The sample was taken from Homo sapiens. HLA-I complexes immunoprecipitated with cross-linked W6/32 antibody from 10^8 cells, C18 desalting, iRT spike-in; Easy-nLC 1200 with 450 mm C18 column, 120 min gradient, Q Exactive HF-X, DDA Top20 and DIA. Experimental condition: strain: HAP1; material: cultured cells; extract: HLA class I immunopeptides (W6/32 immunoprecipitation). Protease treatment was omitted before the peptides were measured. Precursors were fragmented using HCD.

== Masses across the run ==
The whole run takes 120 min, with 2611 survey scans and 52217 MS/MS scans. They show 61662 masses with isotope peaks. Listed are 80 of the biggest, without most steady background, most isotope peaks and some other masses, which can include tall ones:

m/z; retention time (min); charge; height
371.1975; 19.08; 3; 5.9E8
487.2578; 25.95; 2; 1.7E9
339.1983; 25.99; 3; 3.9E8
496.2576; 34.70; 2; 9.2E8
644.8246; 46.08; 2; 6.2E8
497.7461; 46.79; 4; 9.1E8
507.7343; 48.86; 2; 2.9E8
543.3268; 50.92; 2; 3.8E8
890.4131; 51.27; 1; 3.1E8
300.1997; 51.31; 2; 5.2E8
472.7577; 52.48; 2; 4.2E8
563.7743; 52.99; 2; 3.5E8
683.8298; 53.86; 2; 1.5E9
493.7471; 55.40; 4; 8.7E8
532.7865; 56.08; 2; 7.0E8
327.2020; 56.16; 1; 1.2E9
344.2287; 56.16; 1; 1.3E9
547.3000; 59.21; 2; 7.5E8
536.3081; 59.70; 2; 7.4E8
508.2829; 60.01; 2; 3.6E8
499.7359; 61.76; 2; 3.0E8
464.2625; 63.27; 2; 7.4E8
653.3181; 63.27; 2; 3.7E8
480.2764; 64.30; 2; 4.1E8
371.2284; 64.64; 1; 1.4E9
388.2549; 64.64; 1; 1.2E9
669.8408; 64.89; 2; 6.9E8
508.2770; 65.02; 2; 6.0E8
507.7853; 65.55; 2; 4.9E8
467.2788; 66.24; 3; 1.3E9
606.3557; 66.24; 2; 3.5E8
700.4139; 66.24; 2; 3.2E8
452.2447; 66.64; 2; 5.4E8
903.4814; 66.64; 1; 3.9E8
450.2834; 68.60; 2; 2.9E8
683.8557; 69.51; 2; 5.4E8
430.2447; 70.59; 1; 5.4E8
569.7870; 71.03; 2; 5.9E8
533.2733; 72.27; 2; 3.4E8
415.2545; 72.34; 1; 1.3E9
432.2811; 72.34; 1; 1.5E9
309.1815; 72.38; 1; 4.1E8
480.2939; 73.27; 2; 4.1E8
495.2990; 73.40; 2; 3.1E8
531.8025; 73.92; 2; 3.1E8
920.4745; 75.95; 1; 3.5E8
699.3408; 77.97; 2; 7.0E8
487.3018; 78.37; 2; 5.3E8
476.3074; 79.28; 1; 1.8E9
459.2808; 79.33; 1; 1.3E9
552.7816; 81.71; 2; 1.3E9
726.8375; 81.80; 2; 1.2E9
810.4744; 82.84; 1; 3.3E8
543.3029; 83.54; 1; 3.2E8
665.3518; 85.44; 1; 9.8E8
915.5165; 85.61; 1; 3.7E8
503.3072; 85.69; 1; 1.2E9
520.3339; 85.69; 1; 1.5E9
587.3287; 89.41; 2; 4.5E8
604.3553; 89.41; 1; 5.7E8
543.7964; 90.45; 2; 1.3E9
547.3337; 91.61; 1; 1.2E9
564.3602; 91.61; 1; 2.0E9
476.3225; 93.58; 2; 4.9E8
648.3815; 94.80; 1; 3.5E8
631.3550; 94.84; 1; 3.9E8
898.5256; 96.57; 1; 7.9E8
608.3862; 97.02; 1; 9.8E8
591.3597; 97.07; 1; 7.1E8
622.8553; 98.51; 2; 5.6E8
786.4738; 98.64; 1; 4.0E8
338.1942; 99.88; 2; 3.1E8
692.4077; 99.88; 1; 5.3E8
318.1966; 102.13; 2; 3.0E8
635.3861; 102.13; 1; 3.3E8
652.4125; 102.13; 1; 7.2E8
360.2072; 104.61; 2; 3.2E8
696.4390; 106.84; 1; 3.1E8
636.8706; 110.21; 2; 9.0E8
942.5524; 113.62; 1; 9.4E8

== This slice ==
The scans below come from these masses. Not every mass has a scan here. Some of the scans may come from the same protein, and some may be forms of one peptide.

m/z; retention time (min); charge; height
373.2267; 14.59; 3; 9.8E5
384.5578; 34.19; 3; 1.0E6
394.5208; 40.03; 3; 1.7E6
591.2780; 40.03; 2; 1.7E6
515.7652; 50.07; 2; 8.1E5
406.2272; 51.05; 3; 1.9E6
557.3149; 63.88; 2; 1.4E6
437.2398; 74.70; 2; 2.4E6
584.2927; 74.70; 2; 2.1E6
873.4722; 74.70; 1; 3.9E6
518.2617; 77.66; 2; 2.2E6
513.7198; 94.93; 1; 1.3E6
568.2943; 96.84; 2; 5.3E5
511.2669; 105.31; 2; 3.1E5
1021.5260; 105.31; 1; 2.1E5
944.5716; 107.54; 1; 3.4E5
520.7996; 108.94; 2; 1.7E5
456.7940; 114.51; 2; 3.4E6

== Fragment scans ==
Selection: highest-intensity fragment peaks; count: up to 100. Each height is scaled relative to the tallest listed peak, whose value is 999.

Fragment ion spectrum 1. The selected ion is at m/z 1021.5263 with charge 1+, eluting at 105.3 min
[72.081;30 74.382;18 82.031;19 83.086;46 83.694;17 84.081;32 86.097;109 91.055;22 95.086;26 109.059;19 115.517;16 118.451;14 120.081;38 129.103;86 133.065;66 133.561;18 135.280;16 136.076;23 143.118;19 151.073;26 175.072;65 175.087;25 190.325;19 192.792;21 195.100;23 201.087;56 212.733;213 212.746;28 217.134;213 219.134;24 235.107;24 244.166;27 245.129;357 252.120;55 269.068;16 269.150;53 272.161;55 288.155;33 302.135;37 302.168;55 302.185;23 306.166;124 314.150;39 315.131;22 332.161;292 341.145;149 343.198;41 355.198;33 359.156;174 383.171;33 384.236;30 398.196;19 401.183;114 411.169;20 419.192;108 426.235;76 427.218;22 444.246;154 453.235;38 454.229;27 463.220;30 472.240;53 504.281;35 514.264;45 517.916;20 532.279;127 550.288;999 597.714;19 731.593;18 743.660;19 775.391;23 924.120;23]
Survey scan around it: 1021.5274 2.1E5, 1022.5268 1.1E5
Possible identities:
  AETGIPFSSL, near certain
Source protein: T-box transcription factor TBX3 (TBX3, O15119)
Annotated peaks:
550.288,y5
332.161,int PFS
359.156,b4
444.246,a5
532.279,y5-18
306.166,y3
86.097,imm. L/I
419.192,int PFSS
201.087,b2
272.161,int TGI
472.240,b5
314.150,int PFS-18
120.081,imm. F
453.235,y4
302.135,b3
288.155,y3-18
454.229,b5-18
219.134,y2

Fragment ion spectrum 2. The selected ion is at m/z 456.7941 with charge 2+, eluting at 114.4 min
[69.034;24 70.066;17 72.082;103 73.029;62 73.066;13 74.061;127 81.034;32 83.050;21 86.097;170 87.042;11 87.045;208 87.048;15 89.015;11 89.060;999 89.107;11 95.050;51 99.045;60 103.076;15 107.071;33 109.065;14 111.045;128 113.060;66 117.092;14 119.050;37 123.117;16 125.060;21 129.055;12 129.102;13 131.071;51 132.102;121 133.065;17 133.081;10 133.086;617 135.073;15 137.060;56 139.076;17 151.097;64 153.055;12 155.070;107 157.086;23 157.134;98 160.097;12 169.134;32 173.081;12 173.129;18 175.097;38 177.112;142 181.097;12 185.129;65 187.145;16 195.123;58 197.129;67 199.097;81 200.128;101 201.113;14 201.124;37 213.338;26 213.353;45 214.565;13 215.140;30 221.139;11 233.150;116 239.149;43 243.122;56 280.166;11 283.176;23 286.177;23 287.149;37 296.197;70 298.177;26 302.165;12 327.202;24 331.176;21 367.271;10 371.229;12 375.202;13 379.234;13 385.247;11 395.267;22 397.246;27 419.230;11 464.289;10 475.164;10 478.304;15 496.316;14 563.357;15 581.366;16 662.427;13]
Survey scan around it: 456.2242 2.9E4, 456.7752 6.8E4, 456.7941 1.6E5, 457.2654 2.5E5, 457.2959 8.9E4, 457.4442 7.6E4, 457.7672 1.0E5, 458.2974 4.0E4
Possible identities: no reliable match

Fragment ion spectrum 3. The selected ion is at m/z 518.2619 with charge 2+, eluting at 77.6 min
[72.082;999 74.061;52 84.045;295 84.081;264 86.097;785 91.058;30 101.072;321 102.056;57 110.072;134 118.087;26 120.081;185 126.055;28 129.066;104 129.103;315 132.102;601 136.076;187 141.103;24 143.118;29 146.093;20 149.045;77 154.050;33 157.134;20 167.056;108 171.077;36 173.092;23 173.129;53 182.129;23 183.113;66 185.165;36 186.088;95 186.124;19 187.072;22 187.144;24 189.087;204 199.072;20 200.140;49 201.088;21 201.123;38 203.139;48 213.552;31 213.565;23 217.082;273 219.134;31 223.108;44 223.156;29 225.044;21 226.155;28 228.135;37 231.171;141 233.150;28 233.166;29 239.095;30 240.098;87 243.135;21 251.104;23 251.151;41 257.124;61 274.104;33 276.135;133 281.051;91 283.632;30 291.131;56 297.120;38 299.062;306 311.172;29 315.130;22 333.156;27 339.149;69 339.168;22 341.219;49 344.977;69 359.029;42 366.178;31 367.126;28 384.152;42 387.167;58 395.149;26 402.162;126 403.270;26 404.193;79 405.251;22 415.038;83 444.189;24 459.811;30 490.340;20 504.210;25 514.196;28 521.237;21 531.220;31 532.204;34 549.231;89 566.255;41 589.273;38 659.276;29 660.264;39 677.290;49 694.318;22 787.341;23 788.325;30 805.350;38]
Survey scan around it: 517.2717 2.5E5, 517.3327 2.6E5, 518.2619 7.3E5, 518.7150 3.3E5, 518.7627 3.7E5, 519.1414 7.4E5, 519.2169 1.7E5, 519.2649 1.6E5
Possible identities:
  SEGQFQQVL, near certain
Source protein: Protein argonaute-2 (AGO2, Q9UKV8)
Annotated peaks:
72.082,imm. V
86.097,imm. L/I
132.102,y1
101.072,imm. Q
84.045,imm. E-18
217.082,b2
189.087,a2
120.081,imm. F
231.171,y2
276.135,int QF
402.162,b4
186.088,int GQ
549.231,b5
404.193,int QFQ
257.124,int QQ
102.056,imm. E
677.290,b6
200.140,int QV-28
341.219,y3-18
384.152,b4-18
660.264,b6-17
297.120,int EGQ-18
805.350,b7
228.135,int QV
532.204,b5-17
274.104,b3
531.220,b5-18
788.325,b7-17
659.276,b6-18
333.156,int GQF
787.341,b7-18
187.072,int EG
315.130,int EGQ
521.237,a5
199.072,b2-18

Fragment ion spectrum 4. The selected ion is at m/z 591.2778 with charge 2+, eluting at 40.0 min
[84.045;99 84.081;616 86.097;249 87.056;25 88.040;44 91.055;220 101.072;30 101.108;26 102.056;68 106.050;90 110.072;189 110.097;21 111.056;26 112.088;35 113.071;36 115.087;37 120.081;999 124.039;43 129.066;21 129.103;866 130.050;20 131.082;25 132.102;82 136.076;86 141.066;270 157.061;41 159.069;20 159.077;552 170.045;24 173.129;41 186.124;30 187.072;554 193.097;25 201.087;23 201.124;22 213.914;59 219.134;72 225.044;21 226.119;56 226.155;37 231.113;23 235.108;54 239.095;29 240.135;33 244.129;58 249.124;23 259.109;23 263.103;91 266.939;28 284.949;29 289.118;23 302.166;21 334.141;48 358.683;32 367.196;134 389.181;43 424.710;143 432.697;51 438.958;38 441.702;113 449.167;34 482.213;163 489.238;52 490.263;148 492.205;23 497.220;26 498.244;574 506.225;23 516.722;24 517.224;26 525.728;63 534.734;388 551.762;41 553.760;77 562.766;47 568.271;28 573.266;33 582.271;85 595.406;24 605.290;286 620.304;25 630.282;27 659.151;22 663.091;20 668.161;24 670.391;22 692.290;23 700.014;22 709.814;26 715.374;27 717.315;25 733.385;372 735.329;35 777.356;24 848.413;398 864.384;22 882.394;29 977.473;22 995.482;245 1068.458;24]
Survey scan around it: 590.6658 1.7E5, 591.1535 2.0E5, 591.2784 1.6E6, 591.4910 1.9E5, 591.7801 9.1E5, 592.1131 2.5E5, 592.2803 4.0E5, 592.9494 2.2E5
Possible identities:
  GEFDKDRDSI, near certain
Source protein: Ubiquitin carboxyl-terminal hydrolase 33 (USP33, Q8TEY7)
Annotated peaks:
120.081,imm. F
84.081,imm. K-17
498.244,y8^2
187.072,b2
159.077,a2
848.413,y7
733.385,y6
605.290,y5
86.097,imm. L/I
995.482,y8
482.213,b8^2
490.263,y4
424.710,y7^2
367.196,y6^2
84.045,imm. E-18
263.103,int FD
582.271,prec-18^2
132.102,y1
553.760,y9-18^2
219.134,y2
102.056,imm. E
525.728,b9^2
244.129,int DK
235.108,int FD-28
489.238,y8-18^2
334.141,b3
562.766,y9^2
88.040,imm. D
112.088,imm. R-17
449.167,b4
358.683,y6-17^2
715.374,y6-18
101.108,imm. K
517.224,b9-18^2 13C
516.722,b9-18^2
506.225,int FDKD
692.290,b6
977.473,y8-18
201.124,y2-18

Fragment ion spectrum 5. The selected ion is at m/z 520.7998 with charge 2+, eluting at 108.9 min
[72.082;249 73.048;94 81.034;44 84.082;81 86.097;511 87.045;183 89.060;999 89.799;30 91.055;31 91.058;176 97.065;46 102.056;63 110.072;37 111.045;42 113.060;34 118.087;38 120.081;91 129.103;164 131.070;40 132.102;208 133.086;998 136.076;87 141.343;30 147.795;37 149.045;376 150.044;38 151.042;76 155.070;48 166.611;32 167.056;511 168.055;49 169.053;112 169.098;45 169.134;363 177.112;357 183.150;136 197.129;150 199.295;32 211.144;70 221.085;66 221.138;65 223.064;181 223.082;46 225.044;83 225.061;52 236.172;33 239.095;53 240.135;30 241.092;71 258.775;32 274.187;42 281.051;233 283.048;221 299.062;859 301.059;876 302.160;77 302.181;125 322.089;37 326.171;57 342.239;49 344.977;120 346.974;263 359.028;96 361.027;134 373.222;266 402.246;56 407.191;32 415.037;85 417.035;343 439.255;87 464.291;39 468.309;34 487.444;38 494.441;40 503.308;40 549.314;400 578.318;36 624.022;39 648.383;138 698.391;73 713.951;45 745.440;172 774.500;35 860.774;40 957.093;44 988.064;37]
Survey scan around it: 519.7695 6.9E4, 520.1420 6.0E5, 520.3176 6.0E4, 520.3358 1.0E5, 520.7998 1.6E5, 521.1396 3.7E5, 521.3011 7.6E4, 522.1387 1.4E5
Possible identities:
  (-17.03)-QLAPVFQRV, very likely
Source protein: Conserved oligomeric Golgi complex subunit 8 (COG8, Q96MW5)
Annotated peaks:
86.097,imm. L/I
549.314,y4
373.222,y6^2
72.082,imm. V
745.440,y6
197.129,a2
648.383,y5
120.081,imm. F
402.246,y3
274.187,y2
118.087,y1

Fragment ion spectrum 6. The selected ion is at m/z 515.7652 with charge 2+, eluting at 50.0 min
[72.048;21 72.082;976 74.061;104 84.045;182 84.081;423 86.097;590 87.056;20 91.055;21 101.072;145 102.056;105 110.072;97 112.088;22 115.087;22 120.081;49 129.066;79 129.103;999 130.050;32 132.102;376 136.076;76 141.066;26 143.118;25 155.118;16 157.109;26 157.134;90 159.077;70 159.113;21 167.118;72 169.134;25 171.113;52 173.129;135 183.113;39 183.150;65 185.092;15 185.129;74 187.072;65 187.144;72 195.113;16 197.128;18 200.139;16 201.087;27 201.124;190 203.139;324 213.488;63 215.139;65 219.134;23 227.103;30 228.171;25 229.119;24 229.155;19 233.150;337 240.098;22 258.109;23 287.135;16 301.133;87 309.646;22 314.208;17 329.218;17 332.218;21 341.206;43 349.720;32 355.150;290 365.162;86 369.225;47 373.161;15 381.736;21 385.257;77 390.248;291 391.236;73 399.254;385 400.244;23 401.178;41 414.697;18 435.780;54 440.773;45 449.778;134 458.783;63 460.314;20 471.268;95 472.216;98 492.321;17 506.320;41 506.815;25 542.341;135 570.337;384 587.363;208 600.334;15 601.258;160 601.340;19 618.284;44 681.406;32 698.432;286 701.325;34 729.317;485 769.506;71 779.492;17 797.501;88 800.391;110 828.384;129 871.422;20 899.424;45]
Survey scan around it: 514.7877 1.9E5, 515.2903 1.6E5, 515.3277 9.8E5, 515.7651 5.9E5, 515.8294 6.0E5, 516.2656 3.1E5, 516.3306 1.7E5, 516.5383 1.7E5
Possible identities:
  REDAEQVAL, near certain
Source protein: Transcription factor TFIIIB component B'' homolog (BDP1, A6H8Y1)
Annotated peaks:
72.082,imm. V
86.097,imm. L/I
729.317,b6
132.102,y1
203.139,y2
84.045,imm. E-18
601.258,b5
101.072,imm. Q
828.384,b7
800.391,a7
102.056,imm. E
472.216,b4
301.133,b5^2
365.162,b6^2
185.129,y2-18
899.424,b8
401.178,b3
701.325,a6
112.088,imm. R-17
871.422,a8
414.697,b7^2

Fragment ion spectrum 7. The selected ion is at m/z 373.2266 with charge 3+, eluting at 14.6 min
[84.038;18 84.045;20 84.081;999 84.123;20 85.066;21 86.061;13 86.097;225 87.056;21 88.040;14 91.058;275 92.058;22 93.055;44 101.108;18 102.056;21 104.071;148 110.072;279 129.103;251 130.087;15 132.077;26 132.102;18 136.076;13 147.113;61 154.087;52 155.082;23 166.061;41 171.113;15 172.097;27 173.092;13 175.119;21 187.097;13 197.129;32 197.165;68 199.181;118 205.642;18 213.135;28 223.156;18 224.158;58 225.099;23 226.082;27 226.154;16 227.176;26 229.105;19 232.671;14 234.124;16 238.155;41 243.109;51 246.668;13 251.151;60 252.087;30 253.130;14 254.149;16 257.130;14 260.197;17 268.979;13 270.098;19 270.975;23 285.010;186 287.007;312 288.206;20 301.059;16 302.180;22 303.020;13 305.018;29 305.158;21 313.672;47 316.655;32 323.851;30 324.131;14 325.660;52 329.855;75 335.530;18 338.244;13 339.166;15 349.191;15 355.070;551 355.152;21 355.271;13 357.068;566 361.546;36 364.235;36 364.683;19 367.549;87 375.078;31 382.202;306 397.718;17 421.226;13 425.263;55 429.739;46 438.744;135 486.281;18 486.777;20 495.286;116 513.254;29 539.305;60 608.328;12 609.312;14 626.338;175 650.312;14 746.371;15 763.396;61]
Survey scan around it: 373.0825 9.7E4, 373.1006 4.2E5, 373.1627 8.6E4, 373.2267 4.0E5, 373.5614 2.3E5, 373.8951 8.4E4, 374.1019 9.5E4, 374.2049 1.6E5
Possible identities:
  KLIHSNHRL, near certain
Source protein: Mitochondrial import inner membrane translocase subunit Tim10 B (TIMM10B, Q9Y5J6)
Annotated peaks:
84.081,imm. K-17
382.202,y6^2
110.072,imm. H
86.097,imm. L/I
626.338,y5
438.744,y7^2
495.286,y8^2
367.549,prec-17^3
763.396,y6
539.305,y4
425.263,y3
313.672,y5^2
429.739,y7-18^2
238.155,b4-17^2
364.235,int LIH
213.135,y3^2
305.158,y5-17^2
87.056,imm. N
486.777,y8-17^2
288.206,y2
486.281,y8-18^2
101.108,a1
132.102,y1
746.371,y6-17
609.312,y5-17
246.668,b4^2
338.244,b3-17
355.271,b3
608.328,y5-18

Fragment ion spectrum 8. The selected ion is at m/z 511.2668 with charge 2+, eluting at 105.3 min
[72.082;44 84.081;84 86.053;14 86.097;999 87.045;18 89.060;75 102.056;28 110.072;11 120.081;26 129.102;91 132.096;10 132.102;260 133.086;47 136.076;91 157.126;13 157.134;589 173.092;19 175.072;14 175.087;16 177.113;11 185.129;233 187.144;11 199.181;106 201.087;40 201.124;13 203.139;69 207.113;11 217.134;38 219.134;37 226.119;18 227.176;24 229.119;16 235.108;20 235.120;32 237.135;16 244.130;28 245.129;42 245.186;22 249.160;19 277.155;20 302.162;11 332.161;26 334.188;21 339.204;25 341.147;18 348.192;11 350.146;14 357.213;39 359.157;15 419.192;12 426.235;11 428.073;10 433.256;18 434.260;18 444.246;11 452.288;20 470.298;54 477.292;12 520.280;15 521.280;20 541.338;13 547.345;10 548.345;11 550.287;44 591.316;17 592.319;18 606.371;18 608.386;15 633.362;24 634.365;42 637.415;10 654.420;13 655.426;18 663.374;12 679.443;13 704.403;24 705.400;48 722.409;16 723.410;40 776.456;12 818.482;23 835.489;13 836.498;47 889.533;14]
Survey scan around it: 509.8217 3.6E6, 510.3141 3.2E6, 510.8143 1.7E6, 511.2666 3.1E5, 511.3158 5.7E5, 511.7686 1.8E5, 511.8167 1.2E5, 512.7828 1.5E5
The same neutral mass as scan 1, in a different charge state and at about the same time. Recurring here: scan 1's b2, b4, y2 and y5.
Possible identities:
  AETGIPFSSL, near certain
Source protein: T-box transcription factor TBX3 (TBX3, O15119)
Annotated peaks:
86.097,imm. L/I
132.102,y1
550.287,y5
201.087,b2
219.134,y2
102.056,imm. E
120.081,imm. F
332.161,int PFS
173.092,a2
341.147,b4-18
359.157,b4
201.124,y2-18
663.374,y6
419.192,int PFSS
Likely interfering peptide: ALLDKLYAL/2 at m/z 510.31, with b2 185.129, y2 203.139, b5 541.338, b6 654.420, y6 722.409, y7 835.489

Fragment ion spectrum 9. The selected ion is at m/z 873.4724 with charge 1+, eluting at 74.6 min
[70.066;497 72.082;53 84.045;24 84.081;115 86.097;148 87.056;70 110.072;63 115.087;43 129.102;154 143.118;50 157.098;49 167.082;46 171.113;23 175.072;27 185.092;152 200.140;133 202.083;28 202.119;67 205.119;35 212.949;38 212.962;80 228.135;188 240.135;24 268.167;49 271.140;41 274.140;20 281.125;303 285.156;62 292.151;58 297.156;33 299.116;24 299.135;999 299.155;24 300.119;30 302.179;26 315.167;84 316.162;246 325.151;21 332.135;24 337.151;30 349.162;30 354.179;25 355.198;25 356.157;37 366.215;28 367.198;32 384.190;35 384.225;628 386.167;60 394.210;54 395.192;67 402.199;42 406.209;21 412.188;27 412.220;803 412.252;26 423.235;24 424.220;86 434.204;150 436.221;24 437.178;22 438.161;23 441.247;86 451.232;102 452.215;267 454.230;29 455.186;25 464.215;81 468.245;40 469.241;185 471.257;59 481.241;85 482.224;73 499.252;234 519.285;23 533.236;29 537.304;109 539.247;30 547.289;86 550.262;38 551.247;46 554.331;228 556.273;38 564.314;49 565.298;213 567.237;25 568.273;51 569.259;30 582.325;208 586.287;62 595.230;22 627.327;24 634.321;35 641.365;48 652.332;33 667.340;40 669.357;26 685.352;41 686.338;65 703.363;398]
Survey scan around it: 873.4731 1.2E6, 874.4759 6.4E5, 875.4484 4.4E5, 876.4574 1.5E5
Possible identities:
  GLPSNISSV, near certain
Source protein: WASH complex subunit 1 (WASHC1, A8K0Z3) (or a close relative)
Annotated peaks:
299.135,int PSN
412.220,int LPSN
70.066,imm. P
703.363,y7
281.125,int PSN-18
452.215,b5-17
499.252,int PSNIS
554.331,a6
565.298,b6-17
582.325,b6
469.241,b5
86.097,imm. L/I
451.232,b5-18
441.247,a5
315.167,int SNI
87.056,imm. N
686.338,y7-17
586.287,int PSNISS
292.151,y3
72.082,imm. V
143.118,a2
564.314,b6-18
268.167,b3
641.365,a7
402.199,int SNIS
685.352,y7-18
205.119,y2
652.332,b7-17
297.156,int SNI-18
669.357,b7
355.198,b4
171.113,b2
274.140,y3-18

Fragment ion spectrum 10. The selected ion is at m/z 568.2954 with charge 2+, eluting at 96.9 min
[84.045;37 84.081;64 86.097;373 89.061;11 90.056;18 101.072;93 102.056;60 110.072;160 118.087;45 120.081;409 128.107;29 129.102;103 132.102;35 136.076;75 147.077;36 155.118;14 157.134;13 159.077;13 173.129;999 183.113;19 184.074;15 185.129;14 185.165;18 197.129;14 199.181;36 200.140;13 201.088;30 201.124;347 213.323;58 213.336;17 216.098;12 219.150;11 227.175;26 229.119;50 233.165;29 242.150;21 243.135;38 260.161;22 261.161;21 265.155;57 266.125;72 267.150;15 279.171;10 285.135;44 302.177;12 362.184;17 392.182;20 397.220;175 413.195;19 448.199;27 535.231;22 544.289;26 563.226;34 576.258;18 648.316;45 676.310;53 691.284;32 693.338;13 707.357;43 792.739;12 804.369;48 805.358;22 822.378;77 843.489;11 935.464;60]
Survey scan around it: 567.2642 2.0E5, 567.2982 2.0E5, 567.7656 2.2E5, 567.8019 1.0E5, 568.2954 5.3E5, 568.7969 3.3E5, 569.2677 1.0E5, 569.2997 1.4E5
Possible identities:
  TVIDYFHQL, near certain
Source protein: DNA damage-induced apoptosis suppressor protein (DDIAS, Q8IXT1)
Annotated peaks:
173.129,a2
120.081,imm. F
86.097,imm. L/I
201.124,b2
397.220,y3
110.072,imm. H
101.072,imm. Q
822.378,y6
136.076,imm. Y
266.125,int HQ
935.464,y7
229.119,int ID
804.369,y6-18
285.135,int FH
707.357,y5
243.135,y2-17
84.045,imm. Q-17
132.102,y1
563.226,int DYFH
448.199,int YFH
544.289,y4
805.358,y6-17
260.161,y2
242.150,y2-18
392.182,int IDY
413.195,int FHQ
183.113,b2-18
576.258,int YFHQ

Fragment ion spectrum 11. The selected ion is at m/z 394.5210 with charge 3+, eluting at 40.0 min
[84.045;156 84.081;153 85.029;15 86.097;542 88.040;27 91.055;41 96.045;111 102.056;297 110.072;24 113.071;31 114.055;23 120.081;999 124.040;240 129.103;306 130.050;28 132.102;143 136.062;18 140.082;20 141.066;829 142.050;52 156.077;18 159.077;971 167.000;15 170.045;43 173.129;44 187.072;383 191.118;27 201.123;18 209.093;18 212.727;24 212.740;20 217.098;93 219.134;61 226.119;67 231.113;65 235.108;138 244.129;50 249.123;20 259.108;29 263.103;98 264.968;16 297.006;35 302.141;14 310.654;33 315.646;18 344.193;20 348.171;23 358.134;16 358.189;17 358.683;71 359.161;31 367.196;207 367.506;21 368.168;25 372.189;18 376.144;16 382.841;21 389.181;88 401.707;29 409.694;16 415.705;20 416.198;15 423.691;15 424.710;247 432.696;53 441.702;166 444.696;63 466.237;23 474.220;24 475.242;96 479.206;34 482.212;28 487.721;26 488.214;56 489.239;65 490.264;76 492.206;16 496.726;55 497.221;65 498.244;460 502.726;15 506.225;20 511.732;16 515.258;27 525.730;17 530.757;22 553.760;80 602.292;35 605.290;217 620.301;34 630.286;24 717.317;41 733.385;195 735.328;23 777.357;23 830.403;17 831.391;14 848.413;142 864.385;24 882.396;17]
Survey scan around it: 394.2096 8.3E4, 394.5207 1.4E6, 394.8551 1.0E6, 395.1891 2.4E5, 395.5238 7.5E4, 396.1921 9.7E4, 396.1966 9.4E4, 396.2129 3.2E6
Same neutral mass as scan 4, at another charge and at about the same time. Recurring here: that scan's y2, y4, y5, y6, y6^2, y7, y7^2 and y8^2.
Possible identities:
  GEFDKDRDSI, near certain
Source protein: Ubiquitin carboxyl-terminal hydrolase 33 (USP33, Q8TEY7)
Annotated peaks:
120.081,imm. F
159.077,a2
86.097,imm. L/I
498.244,y8^2
187.072,b2
102.056,imm. E
424.710,y7^2
605.290,y5
367.196,y6^2
733.385,y6
84.045,imm. E-18
84.081,imm. K-17
132.102,y1
848.413,y7
235.108,int FD-28
263.103,int FD
553.760,y9-18^2
490.264,y4
358.683,y6-17^2
489.239,y8-18^2
219.134,y2
244.129,int DK
482.212,b8^2
88.040,imm. D
515.258,int DKDR
415.705,y7-18^2
506.225,int FDKD
201.123,y2-18
358.189,y6-18^2
525.730,b9^2
830.403,y7-18
416.198,y7-17^2
831.391,y7-17

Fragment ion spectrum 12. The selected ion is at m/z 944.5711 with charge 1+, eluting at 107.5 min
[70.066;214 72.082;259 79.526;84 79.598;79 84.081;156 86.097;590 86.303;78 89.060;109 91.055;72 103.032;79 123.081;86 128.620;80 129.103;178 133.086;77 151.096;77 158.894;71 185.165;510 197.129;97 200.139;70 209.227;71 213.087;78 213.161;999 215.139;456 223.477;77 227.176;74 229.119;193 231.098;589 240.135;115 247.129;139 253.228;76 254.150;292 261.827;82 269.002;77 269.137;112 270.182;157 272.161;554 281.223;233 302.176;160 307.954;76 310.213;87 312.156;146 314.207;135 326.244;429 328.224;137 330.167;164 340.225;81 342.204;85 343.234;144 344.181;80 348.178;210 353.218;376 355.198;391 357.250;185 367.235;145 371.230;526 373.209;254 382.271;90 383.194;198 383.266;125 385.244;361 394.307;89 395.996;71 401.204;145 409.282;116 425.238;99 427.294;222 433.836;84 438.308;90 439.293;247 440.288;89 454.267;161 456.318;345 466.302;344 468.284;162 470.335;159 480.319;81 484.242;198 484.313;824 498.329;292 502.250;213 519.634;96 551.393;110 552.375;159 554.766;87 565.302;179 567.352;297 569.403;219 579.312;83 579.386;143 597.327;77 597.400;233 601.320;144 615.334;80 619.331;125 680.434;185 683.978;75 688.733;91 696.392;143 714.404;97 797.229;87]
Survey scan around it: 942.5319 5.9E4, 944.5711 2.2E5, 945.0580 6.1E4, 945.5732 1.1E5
Possible identities:
  VLLTGLTEV, near certain
Source protein: Sodium bicarbonate cotransporter 3 (SLC4A7, Q9Y6M7)
Annotated peaks:
213.161,b2
484.313,b5
86.097,imm. L/I
272.161,int LTG
185.165,a2
326.244,b3
385.244,int LLTG
456.318,a5
466.302,b5-18
254.150,int LTG-18
72.082,imm. V
373.209,int TGLT
597.400,b6
427.294,b4
569.403,a6
348.178,y3
229.119,y2-18
680.434,b7-18
330.167,y3-18
401.204,int GLTE
601.320,y6-18
579.386,b6-18
247.129,y2
328.224,int LLT
619.331,y6
409.282,b4-18
714.404,y7-18
310.213,int LLT-18
344.181,int LTE

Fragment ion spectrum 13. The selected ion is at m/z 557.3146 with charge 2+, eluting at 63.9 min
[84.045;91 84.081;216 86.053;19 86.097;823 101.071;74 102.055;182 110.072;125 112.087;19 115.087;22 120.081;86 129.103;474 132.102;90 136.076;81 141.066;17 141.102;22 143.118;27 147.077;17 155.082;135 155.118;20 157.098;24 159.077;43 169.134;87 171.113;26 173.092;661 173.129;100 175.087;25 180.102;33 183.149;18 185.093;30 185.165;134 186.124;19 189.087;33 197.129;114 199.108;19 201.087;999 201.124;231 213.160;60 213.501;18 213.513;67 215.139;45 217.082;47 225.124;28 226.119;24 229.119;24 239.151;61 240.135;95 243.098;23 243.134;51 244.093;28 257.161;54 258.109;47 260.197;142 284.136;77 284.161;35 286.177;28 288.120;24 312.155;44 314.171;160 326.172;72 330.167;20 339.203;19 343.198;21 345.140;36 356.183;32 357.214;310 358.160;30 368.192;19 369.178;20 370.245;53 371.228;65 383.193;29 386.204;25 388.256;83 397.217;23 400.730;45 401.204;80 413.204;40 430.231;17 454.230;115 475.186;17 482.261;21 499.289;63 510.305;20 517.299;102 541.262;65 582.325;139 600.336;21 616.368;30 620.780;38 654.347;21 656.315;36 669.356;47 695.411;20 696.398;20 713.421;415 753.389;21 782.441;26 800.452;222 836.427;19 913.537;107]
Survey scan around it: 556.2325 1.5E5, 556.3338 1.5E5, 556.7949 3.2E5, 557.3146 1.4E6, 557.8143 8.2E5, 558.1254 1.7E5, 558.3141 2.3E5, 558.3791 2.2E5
Possible identities:
  AELSPVEQKL, near certain
Source protein: Serine/threonine-protein phosphatase 2A regulatory subunit B'' subunit beta (PPP2R3B, Q9Y5P8)
Annotated peaks:
201.087,b2
86.097,imm. L/I
173.092,a2
713.421,y6
357.214,y6^2
201.124,int LS
800.452,y7
84.081,imm. K-17
102.055,imm. E
314.171,b3
260.197,y2
582.325,int PVEQK
454.230,int PVEQ
197.129,int PV
913.537,y8
517.299,y4
173.129,int LS-28
84.045,imm. E-18
132.102,y1
169.134,int PV-28
388.256,y3
401.204,b4
101.071,imm. Q
326.172,int PVE
371.228,y3-17
499.289,y4-18
257.161,int QK
370.245,y3-18
243.134,int EL
258.109,int EQ
215.139,int EL-28
400.730,y7^2
312.155,int ELS-18
413.204,int SPVE
284.161,int SPV
185.093,int SP
616.368,y5
383.193,b4-18
225.124,int EL-18
286.177,a3
782.441,y7-18
386.204,int EQK
229.119,int VE
157.098,int SP-28
696.398,y6-17
330.167,int ELS
695.411,y6-18
368.192,int EQK-18

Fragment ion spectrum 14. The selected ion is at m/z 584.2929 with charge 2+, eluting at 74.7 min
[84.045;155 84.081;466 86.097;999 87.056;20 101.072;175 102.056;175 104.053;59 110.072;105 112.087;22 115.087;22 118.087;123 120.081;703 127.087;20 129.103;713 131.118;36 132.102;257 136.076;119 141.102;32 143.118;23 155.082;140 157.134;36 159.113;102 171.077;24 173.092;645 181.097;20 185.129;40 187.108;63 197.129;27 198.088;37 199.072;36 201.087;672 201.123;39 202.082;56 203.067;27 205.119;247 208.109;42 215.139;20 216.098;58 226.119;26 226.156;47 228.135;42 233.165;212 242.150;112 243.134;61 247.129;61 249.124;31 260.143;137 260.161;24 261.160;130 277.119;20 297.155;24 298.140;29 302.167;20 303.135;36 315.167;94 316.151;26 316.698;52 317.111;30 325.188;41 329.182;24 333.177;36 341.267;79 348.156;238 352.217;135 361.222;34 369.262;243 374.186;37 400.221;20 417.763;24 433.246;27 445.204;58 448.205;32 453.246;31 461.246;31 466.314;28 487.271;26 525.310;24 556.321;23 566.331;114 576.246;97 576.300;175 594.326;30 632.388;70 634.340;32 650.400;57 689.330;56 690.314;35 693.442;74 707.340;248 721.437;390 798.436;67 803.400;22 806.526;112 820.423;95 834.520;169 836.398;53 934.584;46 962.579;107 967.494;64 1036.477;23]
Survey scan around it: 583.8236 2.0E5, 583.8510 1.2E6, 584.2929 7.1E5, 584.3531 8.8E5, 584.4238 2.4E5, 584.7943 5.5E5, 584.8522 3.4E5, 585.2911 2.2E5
Possible identities:
  AEFLMKNSDL, near certain
Source protein: SHC SH2 domain-binding protein 1 (SHCBP1, Q8NEM2)
Annotated peaks:
86.097,imm. L/I
120.081,imm. F
201.087,b2
173.092,a2
84.081,imm. K-17
132.102,y1
707.340,y6
348.156,b3
102.056,imm. E
576.300,y5
84.045,imm. E-18
820.423,y7
967.494,y8
247.129,y2
104.053,imm. M
445.204,int KNSD
689.330,y6-18
374.186,int MKN
690.314,y6-17
448.205,y4
317.111,int NSD
487.271,int LMKN
316.151,y3-18
1036.477,b9
803.400,y7-17
87.056,imm. N
Likely interfering peptide: RVLPPSALQSV/2 at m/z 583.85, with y1 118.087, y2 205.119, y3 333.177, b3 369.262, b4 466.314, b6 650.400, b7 721.437, y8 798.436, b8 834.520, b9 962.579

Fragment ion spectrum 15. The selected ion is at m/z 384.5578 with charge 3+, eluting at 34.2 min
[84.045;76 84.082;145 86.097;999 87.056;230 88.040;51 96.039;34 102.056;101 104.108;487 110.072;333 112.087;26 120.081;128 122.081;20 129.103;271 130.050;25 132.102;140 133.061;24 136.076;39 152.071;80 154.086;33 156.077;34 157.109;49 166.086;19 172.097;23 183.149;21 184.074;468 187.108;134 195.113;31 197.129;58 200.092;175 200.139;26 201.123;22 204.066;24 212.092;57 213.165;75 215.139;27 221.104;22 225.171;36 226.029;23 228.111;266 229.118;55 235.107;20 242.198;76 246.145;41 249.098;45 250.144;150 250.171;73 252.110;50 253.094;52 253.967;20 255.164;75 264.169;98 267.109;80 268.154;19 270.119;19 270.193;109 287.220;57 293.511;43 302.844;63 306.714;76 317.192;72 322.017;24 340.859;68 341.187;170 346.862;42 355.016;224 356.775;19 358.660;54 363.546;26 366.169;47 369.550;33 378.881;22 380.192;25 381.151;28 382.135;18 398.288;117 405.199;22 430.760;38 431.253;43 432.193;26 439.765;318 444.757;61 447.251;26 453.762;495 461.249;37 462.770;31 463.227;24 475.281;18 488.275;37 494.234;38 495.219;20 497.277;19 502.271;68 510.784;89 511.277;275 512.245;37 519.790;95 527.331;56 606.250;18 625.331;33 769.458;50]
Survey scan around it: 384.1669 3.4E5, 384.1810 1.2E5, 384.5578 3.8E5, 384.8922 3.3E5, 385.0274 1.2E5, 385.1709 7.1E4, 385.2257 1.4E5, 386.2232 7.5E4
Possible identities:
  RLKEIEHNL, near certain
Source protein: DNA repair protein RAD50 (RAD50, Q92878)
Annotated peaks:
86.097,imm. L/I
453.762,b7^2
110.072,imm. H
87.056,imm. N
84.082,imm. K-17
132.102,y1
398.288,b3
270.193,b2
102.056,imm. E
264.169,b4^2
510.784,b8^2
84.045,imm. E-18
242.198,a2
255.164,b4-18^2
502.271,b8-17^2
444.757,b7-18^2
527.331,b4
229.118,y2-17
769.458,b6
246.145,y2
494.234,y4-18
512.245,y4
625.331,y5
381.151,int EHN
112.087,imm. R-17
380.192,int IEH
378.881,prec-17^3
495.219,y4-17

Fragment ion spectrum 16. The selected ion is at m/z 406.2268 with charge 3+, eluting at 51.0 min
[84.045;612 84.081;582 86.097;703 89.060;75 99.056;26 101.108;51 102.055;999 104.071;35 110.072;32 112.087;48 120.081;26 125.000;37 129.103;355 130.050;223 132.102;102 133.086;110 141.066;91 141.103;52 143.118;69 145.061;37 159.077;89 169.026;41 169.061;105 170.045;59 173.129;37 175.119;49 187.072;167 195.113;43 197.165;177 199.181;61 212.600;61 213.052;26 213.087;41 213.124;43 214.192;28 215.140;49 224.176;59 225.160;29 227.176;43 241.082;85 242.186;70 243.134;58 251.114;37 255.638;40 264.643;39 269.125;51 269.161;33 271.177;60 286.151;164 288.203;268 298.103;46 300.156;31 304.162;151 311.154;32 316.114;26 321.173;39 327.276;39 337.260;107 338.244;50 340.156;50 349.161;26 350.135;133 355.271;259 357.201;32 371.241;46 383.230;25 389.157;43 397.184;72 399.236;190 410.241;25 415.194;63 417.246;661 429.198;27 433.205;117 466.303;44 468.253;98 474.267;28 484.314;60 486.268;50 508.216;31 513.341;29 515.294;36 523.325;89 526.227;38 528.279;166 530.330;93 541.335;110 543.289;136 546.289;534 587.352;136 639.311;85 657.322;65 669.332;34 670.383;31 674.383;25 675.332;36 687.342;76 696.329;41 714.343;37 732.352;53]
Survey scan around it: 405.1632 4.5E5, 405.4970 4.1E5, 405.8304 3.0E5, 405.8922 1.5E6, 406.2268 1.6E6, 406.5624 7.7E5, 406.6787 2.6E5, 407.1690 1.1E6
Possible identities:
  RELSGSGLERL, near certain
Source protein: Conserved oligomeric Golgi complex subunit 8 (COG8, Q96MW5)
Annotated peaks:
102.055,imm. E
86.097,imm. L/I
417.246,y3
84.045,imm. E-18
288.203,y2
399.236,b3
286.151,b2
543.289,b5
587.352,y5
132.102,y1
468.253,b4-18
530.330,y4
687.342,b7
271.177,y2-17
269.125,b2-17
486.268,b4
112.087,imm. R-17
371.241,a3
515.294,a5
669.332,b7-18
357.201,y7-18^2
300.156,int GLE
674.383,y6

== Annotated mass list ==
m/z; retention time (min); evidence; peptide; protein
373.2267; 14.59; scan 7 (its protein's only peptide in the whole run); KLIHSNHRL; TIMM10B (rests on one peptide)
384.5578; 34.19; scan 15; RLKEIEHNL; RAD50
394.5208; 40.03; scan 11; GEFDKDRDSI; USP33
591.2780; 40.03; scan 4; GEFDKDRDSI; USP33
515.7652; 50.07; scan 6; REDAEQVAL; BDP1
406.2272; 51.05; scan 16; RELSGSGLERL; COG8
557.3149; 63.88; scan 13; AELSPVEQKL; PPP2R3B
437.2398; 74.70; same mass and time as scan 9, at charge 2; GLPSNISSV; WASHC1 (or a close relative)
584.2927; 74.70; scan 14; AEFLMKNSDL; SHCBP1
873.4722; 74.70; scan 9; GLPSNISSV; WASHC1 (or a close relative)
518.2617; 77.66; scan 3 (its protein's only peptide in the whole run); SEGQFQQVL; AGO2 (rests on one peptide)
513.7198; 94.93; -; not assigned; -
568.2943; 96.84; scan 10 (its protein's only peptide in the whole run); TVIDYFHQL; DDIAS (rests on one peptide)
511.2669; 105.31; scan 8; AETGIPFSSL; TBX3
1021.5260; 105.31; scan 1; AETGIPFSSL; TBX3
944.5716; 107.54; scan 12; VLLTGLTEV; SLC4A7
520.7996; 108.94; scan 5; (-17.03)-QLAPVFQRV; COG8
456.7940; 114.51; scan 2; not assigned; -

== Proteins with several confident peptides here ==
- Scans 5 and 16: 2 peptides of Conserved oligomeric Golgi complex subunit 8 (COG8, Q96MW5). These scans cover residues 51-61 and 366-374 of its 612 residues.